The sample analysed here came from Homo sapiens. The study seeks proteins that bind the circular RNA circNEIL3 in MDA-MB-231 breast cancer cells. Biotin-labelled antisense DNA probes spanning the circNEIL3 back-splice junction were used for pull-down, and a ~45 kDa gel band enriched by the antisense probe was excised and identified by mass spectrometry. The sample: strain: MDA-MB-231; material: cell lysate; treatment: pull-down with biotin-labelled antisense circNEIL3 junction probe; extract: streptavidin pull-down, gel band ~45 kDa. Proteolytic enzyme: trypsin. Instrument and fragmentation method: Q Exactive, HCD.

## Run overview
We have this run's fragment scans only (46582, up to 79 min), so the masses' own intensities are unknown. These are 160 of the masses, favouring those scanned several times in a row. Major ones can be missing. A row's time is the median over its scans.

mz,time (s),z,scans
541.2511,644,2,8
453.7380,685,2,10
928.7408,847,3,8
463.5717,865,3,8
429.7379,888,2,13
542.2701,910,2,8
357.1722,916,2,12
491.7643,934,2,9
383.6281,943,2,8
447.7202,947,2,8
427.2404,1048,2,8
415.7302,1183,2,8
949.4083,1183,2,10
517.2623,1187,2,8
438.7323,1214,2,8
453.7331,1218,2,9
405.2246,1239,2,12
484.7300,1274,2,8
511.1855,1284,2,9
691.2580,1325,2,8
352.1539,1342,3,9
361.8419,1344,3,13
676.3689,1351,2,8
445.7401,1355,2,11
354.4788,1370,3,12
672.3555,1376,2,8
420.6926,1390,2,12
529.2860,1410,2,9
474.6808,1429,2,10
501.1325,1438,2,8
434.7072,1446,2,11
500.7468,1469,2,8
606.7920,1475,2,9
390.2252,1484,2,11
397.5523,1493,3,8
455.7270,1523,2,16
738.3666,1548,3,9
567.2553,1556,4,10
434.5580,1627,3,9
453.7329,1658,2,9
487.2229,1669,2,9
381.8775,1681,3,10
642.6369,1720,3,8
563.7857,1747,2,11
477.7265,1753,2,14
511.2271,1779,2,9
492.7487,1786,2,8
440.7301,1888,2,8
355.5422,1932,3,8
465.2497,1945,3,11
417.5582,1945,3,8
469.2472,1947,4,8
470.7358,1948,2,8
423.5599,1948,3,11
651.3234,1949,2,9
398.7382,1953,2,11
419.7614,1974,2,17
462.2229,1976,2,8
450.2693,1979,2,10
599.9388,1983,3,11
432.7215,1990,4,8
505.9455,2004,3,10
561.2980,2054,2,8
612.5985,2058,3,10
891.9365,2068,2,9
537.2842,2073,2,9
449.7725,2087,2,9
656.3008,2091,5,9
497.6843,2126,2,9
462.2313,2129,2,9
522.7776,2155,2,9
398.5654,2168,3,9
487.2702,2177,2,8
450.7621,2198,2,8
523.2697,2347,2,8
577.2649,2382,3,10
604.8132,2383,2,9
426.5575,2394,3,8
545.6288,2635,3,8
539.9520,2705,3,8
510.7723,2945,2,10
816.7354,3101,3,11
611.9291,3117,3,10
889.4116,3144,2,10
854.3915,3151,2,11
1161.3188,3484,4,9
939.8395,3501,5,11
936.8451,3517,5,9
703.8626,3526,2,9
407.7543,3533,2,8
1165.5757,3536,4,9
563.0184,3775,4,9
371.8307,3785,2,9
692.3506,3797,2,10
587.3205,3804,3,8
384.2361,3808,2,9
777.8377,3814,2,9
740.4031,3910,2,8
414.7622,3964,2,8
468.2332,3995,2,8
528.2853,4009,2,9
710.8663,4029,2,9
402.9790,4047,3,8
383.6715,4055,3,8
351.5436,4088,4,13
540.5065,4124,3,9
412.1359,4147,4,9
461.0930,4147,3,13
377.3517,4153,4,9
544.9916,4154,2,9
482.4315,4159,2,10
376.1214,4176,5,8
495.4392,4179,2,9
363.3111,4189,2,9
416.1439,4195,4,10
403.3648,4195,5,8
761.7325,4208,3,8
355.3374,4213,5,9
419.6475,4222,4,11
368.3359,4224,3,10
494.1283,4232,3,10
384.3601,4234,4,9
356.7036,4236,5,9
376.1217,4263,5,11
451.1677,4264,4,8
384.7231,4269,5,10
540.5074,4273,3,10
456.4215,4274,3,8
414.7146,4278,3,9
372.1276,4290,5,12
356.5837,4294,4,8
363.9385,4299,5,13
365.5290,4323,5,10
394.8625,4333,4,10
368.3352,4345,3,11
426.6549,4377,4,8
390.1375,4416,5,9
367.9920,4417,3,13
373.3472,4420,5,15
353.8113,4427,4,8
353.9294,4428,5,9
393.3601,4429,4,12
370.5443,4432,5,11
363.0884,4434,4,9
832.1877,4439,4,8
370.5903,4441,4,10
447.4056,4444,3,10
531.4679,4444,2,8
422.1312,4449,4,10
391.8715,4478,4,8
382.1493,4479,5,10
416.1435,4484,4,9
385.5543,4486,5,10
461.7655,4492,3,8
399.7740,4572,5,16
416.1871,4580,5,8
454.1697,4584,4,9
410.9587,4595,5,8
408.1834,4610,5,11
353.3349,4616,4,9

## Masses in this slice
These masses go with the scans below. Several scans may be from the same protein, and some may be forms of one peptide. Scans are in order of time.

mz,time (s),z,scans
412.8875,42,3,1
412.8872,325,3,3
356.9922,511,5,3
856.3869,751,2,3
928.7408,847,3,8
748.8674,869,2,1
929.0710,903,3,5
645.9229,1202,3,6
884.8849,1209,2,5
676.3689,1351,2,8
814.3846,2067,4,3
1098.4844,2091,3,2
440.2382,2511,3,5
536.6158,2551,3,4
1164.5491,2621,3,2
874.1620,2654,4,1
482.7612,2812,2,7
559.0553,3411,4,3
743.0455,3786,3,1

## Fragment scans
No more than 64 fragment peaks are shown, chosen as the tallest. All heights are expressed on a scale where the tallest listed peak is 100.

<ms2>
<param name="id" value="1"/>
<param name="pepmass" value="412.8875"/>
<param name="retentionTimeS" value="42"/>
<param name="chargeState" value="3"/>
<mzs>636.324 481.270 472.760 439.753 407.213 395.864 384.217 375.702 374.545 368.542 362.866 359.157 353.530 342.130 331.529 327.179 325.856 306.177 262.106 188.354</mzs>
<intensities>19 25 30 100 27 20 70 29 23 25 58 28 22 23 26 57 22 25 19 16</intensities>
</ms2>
What it could be:
- RRPENPKPQD - probable
From: Y-box-binding protein 1 (YBX1, P67809)
Fragment ions: 439.753 b7++ | 327.179 b5++ | 375.702 b6++ | 359.157 y3+ | 407.213 prec-NH3+++ | 342.130 y3-NH3+ | 262.106 y2+ | 636.324 b5-NH3+

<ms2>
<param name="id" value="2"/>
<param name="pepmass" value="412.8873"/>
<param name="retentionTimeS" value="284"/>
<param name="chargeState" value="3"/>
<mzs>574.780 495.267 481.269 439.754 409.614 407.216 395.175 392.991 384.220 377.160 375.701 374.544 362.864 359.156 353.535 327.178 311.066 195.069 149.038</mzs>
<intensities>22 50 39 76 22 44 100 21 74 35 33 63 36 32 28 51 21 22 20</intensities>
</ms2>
The same precursor as scan 1, but 4 min later. Shared peaks include that scan's b5++, b6++, b7++ and y3+.
What it could be:
- RRPENPKPQD - favoured
From: Y-box-binding protein 1 (YBX1, P67809), if the peptide is right
Fragment ions: 439.754 b7++ | 327.178 b5++ | 407.216 prec-NH3+++ | 375.701 b6++ | 359.156 y3+

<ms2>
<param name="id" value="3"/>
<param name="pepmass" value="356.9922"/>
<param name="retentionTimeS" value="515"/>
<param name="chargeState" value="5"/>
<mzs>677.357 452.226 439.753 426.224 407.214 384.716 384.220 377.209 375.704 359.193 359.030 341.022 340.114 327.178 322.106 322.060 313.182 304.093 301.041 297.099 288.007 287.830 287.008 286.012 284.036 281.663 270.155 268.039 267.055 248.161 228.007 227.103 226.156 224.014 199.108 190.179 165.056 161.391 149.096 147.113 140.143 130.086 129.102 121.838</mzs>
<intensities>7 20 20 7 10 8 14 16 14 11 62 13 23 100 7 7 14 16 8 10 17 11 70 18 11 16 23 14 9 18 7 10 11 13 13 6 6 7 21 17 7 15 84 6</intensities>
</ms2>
Compared with scan 1, the neutral mass is about 544.28 Da heavier. The peaks in common include that scan's b5++, b6++ and b7++.
What it could be:
- RRPENPKPQ[Deamidated]DGKETK - probable
From: Y-box-binding protein 1 (YBX1, P67809)
Fragment ions: 327.178 b5++ | 129.102 y1-H2O+ | 270.155 b4++ | 452.226 y8++ | 439.753 b7++ | 248.161 y2+ | 147.113 y1+ | 281.663 y5++ | 377.209 y3+ | 130.086 y1-NH3+ | 375.704 b6++ | 359.193 y3-H2O+ | 407.214 b10+++ | 677.357 y6+ | 426.224 b11+++

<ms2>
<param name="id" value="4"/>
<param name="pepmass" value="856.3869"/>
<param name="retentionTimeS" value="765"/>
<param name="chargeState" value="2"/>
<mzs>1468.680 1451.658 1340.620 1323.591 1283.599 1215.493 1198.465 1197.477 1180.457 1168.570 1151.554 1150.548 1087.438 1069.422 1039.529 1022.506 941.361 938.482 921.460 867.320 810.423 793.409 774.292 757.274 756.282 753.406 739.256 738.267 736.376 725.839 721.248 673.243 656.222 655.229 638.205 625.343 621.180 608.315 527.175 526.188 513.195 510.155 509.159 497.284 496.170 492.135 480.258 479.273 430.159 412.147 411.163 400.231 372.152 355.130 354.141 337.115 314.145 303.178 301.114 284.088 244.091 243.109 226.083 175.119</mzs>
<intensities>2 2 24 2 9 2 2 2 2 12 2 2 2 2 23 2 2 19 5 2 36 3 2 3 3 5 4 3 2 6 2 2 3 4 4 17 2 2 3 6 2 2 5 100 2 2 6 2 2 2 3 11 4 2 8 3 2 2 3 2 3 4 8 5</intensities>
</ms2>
What it could be:
- ENQGDETQGQQPPQR - secure
From: Y-box-binding protein 1 (YBX1, P67809)
Fragment ions: 497.284 y4+ | 810.423 y7+ | 1340.620 y12+ | 1039.529 y9+ | 938.482 y8+ | 625.343 y5+ | 1168.570 y10+ | 400.231 y3+ | 1283.599 y11+ | 226.083 b2-H2O+ | 354.141 b3-H2O+ | 526.188 b5-H2O+ | 480.258 y4-NH3+ | 725.839 y13-H2O++ | 175.119 y1+ | 921.460 y8-NH3+ | 753.406 y6+ | 243.109 internal NQ | 372.152 b3+ | 655.229 b6-H2O+ | 656.222 b6-NH3+ | 756.282 b7-H2O+ | 244.091 b2+ | 301.114 internal QGD | 527.175 b5-NH3+ | 411.163 b4-H2O+ | 608.315 y5-NH3+ | 1323.591 y12-NH3+ | 941.361 b9-H2O+ | 1151.554 y10-NH3+ | 355.130 b3-NH3+ | 1215.493 b11+ | 1468.680 y13+ | 1451.658 y13-NH3+ | 412.147 b4-NH3+ | 1197.477 b11-H2O+ | 479.273 y4-H2O+ | 430.159 internal QGDE | 736.376 y6-NH3+ | 1069.422 b10-H2O+ | 1022.506 y9-NH3+ | 673.243 b6+ | 303.178 y2+ | 1198.465 b11-NH3+ | 774.292 b7+ | 1087.438 b10+ | 314.145 internal QGQ

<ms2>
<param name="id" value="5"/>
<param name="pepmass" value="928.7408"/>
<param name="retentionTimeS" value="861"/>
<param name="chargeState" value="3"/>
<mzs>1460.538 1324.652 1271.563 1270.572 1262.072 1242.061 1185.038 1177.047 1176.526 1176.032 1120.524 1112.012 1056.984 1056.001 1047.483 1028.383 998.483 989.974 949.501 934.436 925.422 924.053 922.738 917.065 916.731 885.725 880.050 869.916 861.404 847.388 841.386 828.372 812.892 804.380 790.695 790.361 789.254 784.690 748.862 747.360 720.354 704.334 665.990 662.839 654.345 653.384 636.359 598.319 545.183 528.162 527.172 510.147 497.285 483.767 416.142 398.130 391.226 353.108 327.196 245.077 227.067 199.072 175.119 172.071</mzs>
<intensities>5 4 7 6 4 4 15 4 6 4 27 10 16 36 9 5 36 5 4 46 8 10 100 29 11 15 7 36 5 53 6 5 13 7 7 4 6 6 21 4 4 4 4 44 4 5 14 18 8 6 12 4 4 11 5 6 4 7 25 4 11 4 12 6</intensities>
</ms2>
What it could be:
- EDGNEEDKENQGDETQGQQPPQRR - secure
From: Y-box-binding protein 1 (YBX1, P67809)
Fragment ions: 922.738 prec-H2O+++ | 847.388 y22+++ | 934.436 y16++ | 662.839 y11++ | 869.916 y15++ | 998.483 y17++ | 1056.001 y18++ | 1120.524 y19++ | 327.196 y5++ | 748.862 y13++ | 598.319 y10++ | 1185.038 y20++ | 885.725 y23+++ | 636.359 y5-NH3+ | 812.892 y14++ | 175.119 y1+ | 527.172 b5-H2O+ | 483.767 y8++ | 227.067 b2-H2O+ | 1112.012 y19-NH3++ | 1047.483 y18-NH3++ | 925.422 y16-H2O++ | 545.183 b5+ | 804.380 y14-NH3++ | 398.130 b4-H2O+ | 528.162 b5-NH3+ | 1176.526 y20-NH3++ | 1270.572 y22++ | 172.071 internal GN | 789.254 b7+ | 989.974 y17-NH3++ | 653.384 y5+ | 416.142 b4+ | 828.372 y21+++ | 1028.383 b9-H2O+ | 1460.538 b13+ | 861.404 y15-NH3++ | 720.354 y12++ | 1242.061 y21++ | 391.226 y6++ | 949.501 y8-NH3+ | 245.077 b2+ | 1176.032 y20-H2O++

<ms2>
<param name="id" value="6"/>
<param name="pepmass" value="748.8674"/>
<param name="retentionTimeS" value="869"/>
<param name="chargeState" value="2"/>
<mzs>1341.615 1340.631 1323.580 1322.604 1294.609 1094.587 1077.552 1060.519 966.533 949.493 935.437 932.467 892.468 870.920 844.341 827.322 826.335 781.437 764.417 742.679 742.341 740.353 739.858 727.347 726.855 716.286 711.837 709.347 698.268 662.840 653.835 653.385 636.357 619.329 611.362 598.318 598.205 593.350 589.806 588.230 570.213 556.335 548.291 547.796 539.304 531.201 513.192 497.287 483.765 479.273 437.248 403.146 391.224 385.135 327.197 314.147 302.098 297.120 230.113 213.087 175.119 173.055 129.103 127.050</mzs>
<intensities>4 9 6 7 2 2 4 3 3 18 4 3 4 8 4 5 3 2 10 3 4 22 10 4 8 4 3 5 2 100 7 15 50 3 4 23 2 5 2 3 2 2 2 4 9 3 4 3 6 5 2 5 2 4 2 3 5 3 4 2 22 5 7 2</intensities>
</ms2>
Relative to scan 5, the neutral mass is about 1287.48 Da lighter. The peaks in common include scan 5's y1+, y5+, y6++, y8++, y10++ and y11++. Moved by the same mass: that scan's b13+ to 173.055 (b2+ here).
What it could be:
- GDETQGQQPPQRR - secure
From: Y-box-binding protein 1 (YBX1, P67809)
Fragment ions: 662.840 y11++ | 636.357 y5-NH3+ | 598.318 y10++ | 740.353 prec-NH3++ | 175.119 y1+ | 949.493 y8-NH3+ | 653.385 y5+ | 764.417 y6-NH3+ | 739.858 prec-H2O++ | 539.304 y4-NH3+ | 1322.604 b12+ | 653.835 y11-H2O++ | 483.765 y8++ | 302.098 b3+ | 403.146 b4+ | 173.055 b2+ | 479.273 internal PPQR | 827.322 b8-NH3+ | 385.135 b4-H2O+ | 844.341 b8+ | 716.286 b7+ | 230.113 internal TQ | 513.192 b5-H2O+ | 892.468 y7-NH3+ | 547.796 y9++ | 1077.552 y9-NH3+ | 531.201 b5+ | 826.335 b8-H2O+ | 588.230 b6+ | 314.147 internal QGQ | 966.533 y8+ | 711.837 y12-NH3++ | 1094.587 y9+ | 1294.609 a12+ | 781.437 y6+ | 570.213 b6-H2O+ | 698.268 b7-H2O+ | 589.806 y10-NH3++ | 556.335 y4+ | 391.224 y6++

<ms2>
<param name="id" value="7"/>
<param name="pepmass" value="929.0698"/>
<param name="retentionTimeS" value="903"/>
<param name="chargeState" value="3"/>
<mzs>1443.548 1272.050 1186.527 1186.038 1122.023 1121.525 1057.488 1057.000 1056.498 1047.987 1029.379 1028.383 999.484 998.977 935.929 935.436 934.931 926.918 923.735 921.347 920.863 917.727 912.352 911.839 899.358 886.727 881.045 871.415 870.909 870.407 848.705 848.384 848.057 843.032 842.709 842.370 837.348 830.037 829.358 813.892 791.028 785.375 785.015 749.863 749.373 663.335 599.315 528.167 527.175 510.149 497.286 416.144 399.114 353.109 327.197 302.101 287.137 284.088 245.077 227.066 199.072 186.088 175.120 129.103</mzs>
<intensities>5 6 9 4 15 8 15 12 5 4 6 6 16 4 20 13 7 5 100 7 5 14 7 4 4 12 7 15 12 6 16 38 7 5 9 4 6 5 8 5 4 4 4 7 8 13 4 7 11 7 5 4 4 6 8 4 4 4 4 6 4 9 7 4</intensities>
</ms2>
What it could be:
- EDGNEEDKENQGDETQGQQ[Deamidated]PPQRR - outside chance
- EDGNEEDKENQGDETQGQ[Deamidated]QPPQRR - outside chance
- EDGNEEDKENQGDETQ[Deamidated]GQQPPQRR - outside chance
The site of the modification is ambiguous.
From: Y-box-binding protein 1 (YBX1, P67809), if the peptide is right
Fragment ions (top candidate): 935.929 y16++ 2nd isotope | 871.415 y15++ 2nd isotope | 663.335 y11++ | 935.436 y16++ isotope | 870.909 y15++ isotope | 527.175 b5-H2O+ | 327.197 y5++ | 934.931 y16++ | 175.120 y1+ | 227.066 b2-H2O+ | 870.407 y15++ | 1029.379 b9-NH3+ | 1028.383 b9-H2O+ | 1056.498 y18++ | 245.077 b2+ | 284.088 b3-H2O+ | 998.977 y17++ | 416.144 b4+ | 1047.987 y18-NH3++ | 302.101 b3+ | 399.114 b4-NH3+

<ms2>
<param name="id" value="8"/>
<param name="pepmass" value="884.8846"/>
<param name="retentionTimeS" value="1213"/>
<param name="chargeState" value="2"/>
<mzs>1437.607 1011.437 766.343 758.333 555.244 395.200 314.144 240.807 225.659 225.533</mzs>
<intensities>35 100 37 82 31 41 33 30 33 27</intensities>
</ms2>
What it could be:
- AADPPAENSSAPEAEQGGA - uncertain
From: Y-box-binding protein 1 (YBX1, P67809), if the peptide is right
Fragment ions: 1011.437 b11+ | 758.333 y8+ | 766.343 b8+ | 1437.607 b15+ | 314.144 y4-H2O+ | 555.244 internal PEAEQ

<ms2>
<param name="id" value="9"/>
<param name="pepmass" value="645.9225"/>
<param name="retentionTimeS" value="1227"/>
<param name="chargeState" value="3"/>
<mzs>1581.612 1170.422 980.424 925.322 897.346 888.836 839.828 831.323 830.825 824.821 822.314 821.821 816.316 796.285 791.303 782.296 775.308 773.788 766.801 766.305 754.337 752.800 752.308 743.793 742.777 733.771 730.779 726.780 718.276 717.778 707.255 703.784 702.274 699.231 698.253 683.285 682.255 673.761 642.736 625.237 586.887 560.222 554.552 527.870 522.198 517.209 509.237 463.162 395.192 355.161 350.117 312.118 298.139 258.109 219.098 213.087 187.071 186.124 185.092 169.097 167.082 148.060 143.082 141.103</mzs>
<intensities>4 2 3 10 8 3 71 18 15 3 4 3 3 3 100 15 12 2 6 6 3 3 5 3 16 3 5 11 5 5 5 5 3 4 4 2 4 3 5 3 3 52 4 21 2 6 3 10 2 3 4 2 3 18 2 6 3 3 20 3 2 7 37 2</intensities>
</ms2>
What it could be:
- AADPPAENSSAPEAEQGGAE with a calcium ion in place of two protons (+37.947 Da); the site is not settled - uncertain
From: Y-box-binding protein 1 (YBX1, P67809), if the peptide is right
Fragment ions: 560.222 y17+++ | 143.082 b2+ | 258.109 b3+ | 925.322 y9+ | 148.060 y1+ | 699.231 y7+ | 1581.612 y16+ | 355.161 b4+ | 219.098 y2+ | 1170.422 y12+

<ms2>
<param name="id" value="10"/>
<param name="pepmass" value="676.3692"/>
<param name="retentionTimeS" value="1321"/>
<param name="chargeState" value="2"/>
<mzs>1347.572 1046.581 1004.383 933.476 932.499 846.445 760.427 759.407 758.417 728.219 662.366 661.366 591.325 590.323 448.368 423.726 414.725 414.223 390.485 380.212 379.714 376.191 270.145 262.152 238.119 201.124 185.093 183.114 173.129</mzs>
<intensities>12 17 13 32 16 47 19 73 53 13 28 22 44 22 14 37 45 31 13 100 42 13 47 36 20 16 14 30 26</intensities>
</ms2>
What it could be:
- LSSSSKVRMEVK via the M+1 peak - uncertain
From: Isoform 3 of Obscurin (OBSCN, Q5VST9-3) (or a close relative), if the peptide is right
Fragment ions: 270.145 b3-H2O+ | 414.725 b8-NH3++ | 591.325 b6+ isotope | 183.114 b2-H2O+ | 662.366 y5+ | 173.129 a2+ | 590.323 b6+ | 1046.581 y9-NH3+ | 201.124 b2+

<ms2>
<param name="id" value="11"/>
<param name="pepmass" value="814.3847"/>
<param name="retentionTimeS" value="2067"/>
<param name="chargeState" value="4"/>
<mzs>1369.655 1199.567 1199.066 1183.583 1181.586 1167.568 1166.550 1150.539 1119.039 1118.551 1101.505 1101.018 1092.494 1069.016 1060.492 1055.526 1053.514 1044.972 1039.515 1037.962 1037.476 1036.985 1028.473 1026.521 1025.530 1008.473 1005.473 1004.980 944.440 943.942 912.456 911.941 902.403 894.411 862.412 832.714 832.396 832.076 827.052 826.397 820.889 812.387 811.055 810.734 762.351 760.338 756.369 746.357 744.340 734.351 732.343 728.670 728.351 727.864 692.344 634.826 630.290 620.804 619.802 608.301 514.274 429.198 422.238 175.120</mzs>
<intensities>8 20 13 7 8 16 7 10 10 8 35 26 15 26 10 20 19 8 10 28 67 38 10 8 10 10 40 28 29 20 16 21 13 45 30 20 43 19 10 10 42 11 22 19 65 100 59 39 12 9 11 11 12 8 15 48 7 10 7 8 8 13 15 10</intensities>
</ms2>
What it could be: unassigned

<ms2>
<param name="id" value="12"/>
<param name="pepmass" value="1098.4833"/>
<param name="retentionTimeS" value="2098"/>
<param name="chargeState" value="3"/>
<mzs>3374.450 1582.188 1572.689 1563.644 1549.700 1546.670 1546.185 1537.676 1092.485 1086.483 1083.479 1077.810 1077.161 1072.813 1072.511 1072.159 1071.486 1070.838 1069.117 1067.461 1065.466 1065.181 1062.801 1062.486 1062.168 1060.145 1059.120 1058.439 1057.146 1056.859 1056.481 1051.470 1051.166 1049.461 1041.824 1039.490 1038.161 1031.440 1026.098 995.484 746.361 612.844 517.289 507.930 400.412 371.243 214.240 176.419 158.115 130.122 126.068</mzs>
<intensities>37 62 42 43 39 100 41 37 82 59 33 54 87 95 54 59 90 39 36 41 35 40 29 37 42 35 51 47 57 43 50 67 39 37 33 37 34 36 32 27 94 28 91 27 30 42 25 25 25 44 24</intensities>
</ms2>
What it could be:
- GQHSSGSGQSPGHGQRGSGSGQ[Deamidated]SPSSGQHGTGFGR - outside chance
- GQHSSGSGQSPGHGQ[Deamidated]RGSGSGQSPSSGQHGTGFGR - outside chance
- GQHSSGSGQSPGHGQRGSGSGQSPSSGQ[Deamidated]HGTGFGR - outside chance
- GQ[Deamidated]HSSGSGQSPGHGQRGSGSGQSPSSGQHGTGFGR - outside chance
From: Hornerin (HRNR, Q86YZ3), a common contaminant, if the peptide is right
Fragment ions (top candidate): 1092.485 prec-H2O+++ | 1072.511 y11-H2O+ | 1067.461 b12+ | 1546.185 y33-NH3++

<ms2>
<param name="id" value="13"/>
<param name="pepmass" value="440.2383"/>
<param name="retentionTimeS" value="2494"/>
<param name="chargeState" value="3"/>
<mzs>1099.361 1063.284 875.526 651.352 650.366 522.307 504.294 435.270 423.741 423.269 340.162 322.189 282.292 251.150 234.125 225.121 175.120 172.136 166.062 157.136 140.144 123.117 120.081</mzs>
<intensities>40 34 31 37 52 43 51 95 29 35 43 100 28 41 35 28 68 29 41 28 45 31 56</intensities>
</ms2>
What it could be:
- LHATVM[Oxidation]NTLFR - secure
From: Activating signal cointegrator 1 complex subunit 1 (ASCC1, Q8N9N2)
Fragment ions: 322.189 b3+ | 435.270 y3+ | 175.120 y1+ | 120.081 F immonium | 650.366 y5+ | 504.294 b5-H2O+ | 522.307 b5+ | 251.150 b2+

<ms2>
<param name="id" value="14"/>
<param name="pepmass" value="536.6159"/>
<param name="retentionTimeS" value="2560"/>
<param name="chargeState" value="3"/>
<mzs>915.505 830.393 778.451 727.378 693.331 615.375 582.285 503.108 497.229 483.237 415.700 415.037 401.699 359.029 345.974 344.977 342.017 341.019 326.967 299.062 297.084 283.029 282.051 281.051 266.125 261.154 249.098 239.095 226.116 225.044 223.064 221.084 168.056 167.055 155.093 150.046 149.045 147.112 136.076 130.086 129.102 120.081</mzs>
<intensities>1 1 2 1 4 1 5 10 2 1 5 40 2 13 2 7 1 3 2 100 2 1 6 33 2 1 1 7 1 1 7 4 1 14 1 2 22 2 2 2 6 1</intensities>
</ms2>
What it could be:
- HQAQIDHYLGLANK - probable
From: Reticulon-4 (RTN4, Q9NQC3)
Fragment ions: 129.102 y1-H2O+ | 415.700 b7++ | 582.285 b10++ | 693.331 b6+ | 136.076 Y immonium | 497.229 b8++ | 778.451 y7+ | 266.125 b2+ | 147.112 y1+ | 130.086 y1-NH3+ | 249.098 b2-NH3+ | 615.375 y6+ | 261.154 y2+ | 727.378 y13-NH3++ | 915.505 y8+ | 830.393 b7+

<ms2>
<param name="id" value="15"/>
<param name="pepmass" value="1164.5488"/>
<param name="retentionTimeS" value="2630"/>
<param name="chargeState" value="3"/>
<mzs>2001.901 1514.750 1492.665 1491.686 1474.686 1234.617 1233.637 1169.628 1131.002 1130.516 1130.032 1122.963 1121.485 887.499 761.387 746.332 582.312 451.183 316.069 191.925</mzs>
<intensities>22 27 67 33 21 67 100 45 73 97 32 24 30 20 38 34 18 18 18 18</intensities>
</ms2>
What it could be:
- KPYVSLAQQM[Oxidation]APPSPSNSTPNSSSGSNGNDQLSK - uncertain
From: RNA-binding motif, single-stranded-interacting protein 2 (RBMS2, Q15434), if the peptide is right
Fragment ions: 1233.637 b11+ | 761.387 y7+ | 746.332 y15++ | 1491.686 y15+ | 1130.032 y23++ | 1121.485 y23-NH3++ | 1514.750 b14+ | 887.499 b8+

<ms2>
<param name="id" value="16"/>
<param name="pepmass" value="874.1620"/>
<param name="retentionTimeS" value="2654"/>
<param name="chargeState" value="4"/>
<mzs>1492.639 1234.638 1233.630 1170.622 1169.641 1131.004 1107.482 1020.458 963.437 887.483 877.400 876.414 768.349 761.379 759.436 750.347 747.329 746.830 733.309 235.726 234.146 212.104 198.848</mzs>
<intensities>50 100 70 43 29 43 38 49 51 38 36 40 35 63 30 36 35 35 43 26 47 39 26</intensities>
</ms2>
What it could be:
- KPYVSLAQQM[Oxidation]APPSPSNSTPNSSSGSN[Deamidated]GNDQLSK via the M+1 peak - probable
From: RNA-binding motif, single-stranded-interacting protein 2 (RBMS2, Q15434)
Fragment ions: 1234.638 b11+ isotope | 1233.630 b11+ | 761.379 y7+ | 963.437 y9+ | 1492.639 y15+ | 1020.458 y10+ | 234.146 y2+ | 876.414 y8+ | 212.104 internal PN | 887.483 b8+ | 1107.482 y11+ | 747.329 y15++ isotope | 746.830 y15++ | 759.436 b7+

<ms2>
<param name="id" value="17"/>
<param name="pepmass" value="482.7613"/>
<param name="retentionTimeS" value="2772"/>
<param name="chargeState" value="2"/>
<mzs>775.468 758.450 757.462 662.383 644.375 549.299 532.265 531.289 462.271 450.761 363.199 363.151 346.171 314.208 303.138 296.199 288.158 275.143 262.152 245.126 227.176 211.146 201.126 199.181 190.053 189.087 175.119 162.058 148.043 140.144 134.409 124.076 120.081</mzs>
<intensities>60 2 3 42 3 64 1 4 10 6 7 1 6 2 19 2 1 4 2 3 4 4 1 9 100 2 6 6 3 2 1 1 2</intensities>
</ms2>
What it could be:
- [Acetyl]-M[Oxidation]LTSVLSR - favoured
Fragment ions: 190.053 b1+ | 775.468 y7+ | 662.383 y6+ | 303.138 b2+ | 450.761 prec-CH4SO++ | 175.119 y1+ | 162.058 a1+ | 275.143 a2+ | 757.462 y7-H2O+ | 245.126 y2-NH3+ | 644.375 y6-H2O+ | 189.087 internal TS | 262.152 y2+ | 288.158 internal TSV

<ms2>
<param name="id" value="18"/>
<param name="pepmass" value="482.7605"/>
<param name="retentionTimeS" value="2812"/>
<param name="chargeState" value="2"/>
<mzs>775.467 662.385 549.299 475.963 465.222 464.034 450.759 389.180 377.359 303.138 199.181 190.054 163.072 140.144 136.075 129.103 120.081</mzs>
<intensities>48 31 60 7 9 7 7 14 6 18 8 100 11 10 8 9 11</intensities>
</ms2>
What it could be:
- [Acetyl]-M[Oxidation]TLSVLSR - outside chance
- [Acetyl]-M[Oxidation]LTSVLSR - outside chance
The order of two neighbouring residues is in doubt.
From: F-actin-capping protein subunit alpha-3 (CAPZA3, Q96KX2), if the peptide is right
Fragment ions (top candidate): 190.054 b1+ | 775.467 y7+ | 450.759 prec-CH4SO++

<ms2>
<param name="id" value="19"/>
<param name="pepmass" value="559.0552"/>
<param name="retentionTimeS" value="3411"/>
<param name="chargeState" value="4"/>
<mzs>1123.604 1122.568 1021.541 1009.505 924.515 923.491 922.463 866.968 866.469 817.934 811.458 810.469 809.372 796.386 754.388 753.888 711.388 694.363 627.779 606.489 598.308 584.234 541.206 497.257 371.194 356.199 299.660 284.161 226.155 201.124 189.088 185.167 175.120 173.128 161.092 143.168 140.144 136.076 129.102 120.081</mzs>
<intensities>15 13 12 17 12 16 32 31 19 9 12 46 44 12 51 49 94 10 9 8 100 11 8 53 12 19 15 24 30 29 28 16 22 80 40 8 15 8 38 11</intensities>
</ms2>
What it could be:
- TSISIPKPGQDGEIVITGQHR - probable
From: Activating signal cointegrator 1 complex subunit 1 (ASCC1, Q8N9N2)
Fragment ions: 598.308 y5+ | 711.388 y6+ | 173.128 internal SI-CO | 497.257 y4+ | 754.388 y14++ isotope | 753.888 y14++ | 810.469 y7+ | 161.092 a2+ | 866.968 y16++ isotope | 226.155 internal PK | 201.124 internal SI | 189.088 b2+ | 284.161 b3-H2O+ | 175.120 y1+ | 866.469 y16++ | 356.199 y6++ | 299.660 y5++ | 1021.541 b20-NH3++ | 371.194 b4-H2O+ | 584.234 internal PGQDGE | 694.363 y6-NH3+ | 817.934 y15++

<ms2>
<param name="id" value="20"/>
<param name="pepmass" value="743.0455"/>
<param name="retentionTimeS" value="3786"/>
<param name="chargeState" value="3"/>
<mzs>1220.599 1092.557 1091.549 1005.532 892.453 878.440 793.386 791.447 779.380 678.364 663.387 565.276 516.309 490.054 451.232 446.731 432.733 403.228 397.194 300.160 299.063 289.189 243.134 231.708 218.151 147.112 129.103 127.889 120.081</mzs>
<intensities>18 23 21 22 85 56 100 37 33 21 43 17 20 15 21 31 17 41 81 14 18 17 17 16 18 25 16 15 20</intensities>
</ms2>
What it could be:
- TDSFSKLAREYTDLEVSHK via the M+1 peak - favoured
- EIGQHVAGWTEDEETRKLK via the M+1 peak - outside chance
Different peptides fit this precursor.
From: Reticulon-4 (RTN4, Q9NQC3), if the peptide is right
Fragment ions (top candidate): 779.380 b7+ | 147.112 y1+ | 1092.557 y9+ isotope | 1005.532 y17++ | 1091.549 y9+ | 120.081 F immonium | 1220.599 y10+ | 129.103 y1-H2O+ | 300.160 y5++

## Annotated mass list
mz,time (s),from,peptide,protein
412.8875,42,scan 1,RRPENPKPQD,YBX1
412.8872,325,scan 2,RRPENPKPQD (uncertain),"YBX1, if the peptide is right"
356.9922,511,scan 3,RRPENPKPQ[Deamidated]DGKETK,YBX1
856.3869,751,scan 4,ENQGDETQGQQPPQR,YBX1
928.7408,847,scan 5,EDGNEEDKENQGDETQGQQPPQRR,YBX1
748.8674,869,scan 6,GDETQGQQPPQRR,YBX1
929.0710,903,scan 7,EDGNEEDKENQGDETQGQQ[Deamidated]PPQRR (only a guess),"YBX1, if the peptide is right"
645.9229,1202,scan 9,AADPPAENSSAPEAEQGGAE with a calcium ion in place of two protons (+37.947 Da) (unlocalised) (only a guess),"YBX1, if the peptide is right"
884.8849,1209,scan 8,AADPPAENSSAPEAEQGGA (uncertain),"YBX1, if the peptide is right"
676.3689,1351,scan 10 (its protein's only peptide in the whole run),LSSSSKVRMEVK via the M+1 peak (only a guess),"OBSCN (or a close relative), if the peptide is right (rests on one peptide)"
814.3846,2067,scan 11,no label,-
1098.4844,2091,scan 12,GQHSSGSGQSPGHGQRGSGSGQ[Deamidated]SPSSGQHGTGFGR (only a guess),"HRNR, a contaminant, if the peptide is right"
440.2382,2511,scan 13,LHATVM[Oxidation]NTLFR,ASCC1
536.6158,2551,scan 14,HQAQIDHYLGLANK,RTN4
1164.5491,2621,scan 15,KPYVSLAQQM[Oxidation]APPSPSNSTPNSSSGSNGNDQLSK (uncertain),"RBMS2, if the peptide is right"
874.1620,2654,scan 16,KPYVSLAQQM[Oxidation]APPSPSNSTPNSSSGSN[Deamidated]GNDQLSK via the M+1 peak,RBMS2
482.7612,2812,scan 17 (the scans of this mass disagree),[Acetyl]-M[Oxidation]LTSVLSR (uncertain),-
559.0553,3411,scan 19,TSISIPKPGQDGEIVITGQHR,ASCC1
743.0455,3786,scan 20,TDSFSKLAREYTDLEVSHK via the M+1 peak (uncertain),"RTN4, if the peptide is right"

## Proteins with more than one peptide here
- Scans 1, 3, 4, 5 and 6: 5 peptides of Y-box-binding protein 1 (YBX1, P67809). These scans cover residues 257-280 and 290-304 of its 324 residues. Scans 2, 7, 8 and 9 may belong here too.
- Scans 13 and 19: 2 peptides of Activating signal cointegrator 1 complex subunit 1 (ASCC1, Q8N9N2). These scans cover residues 118-138 and 304-314 of its 400 residues.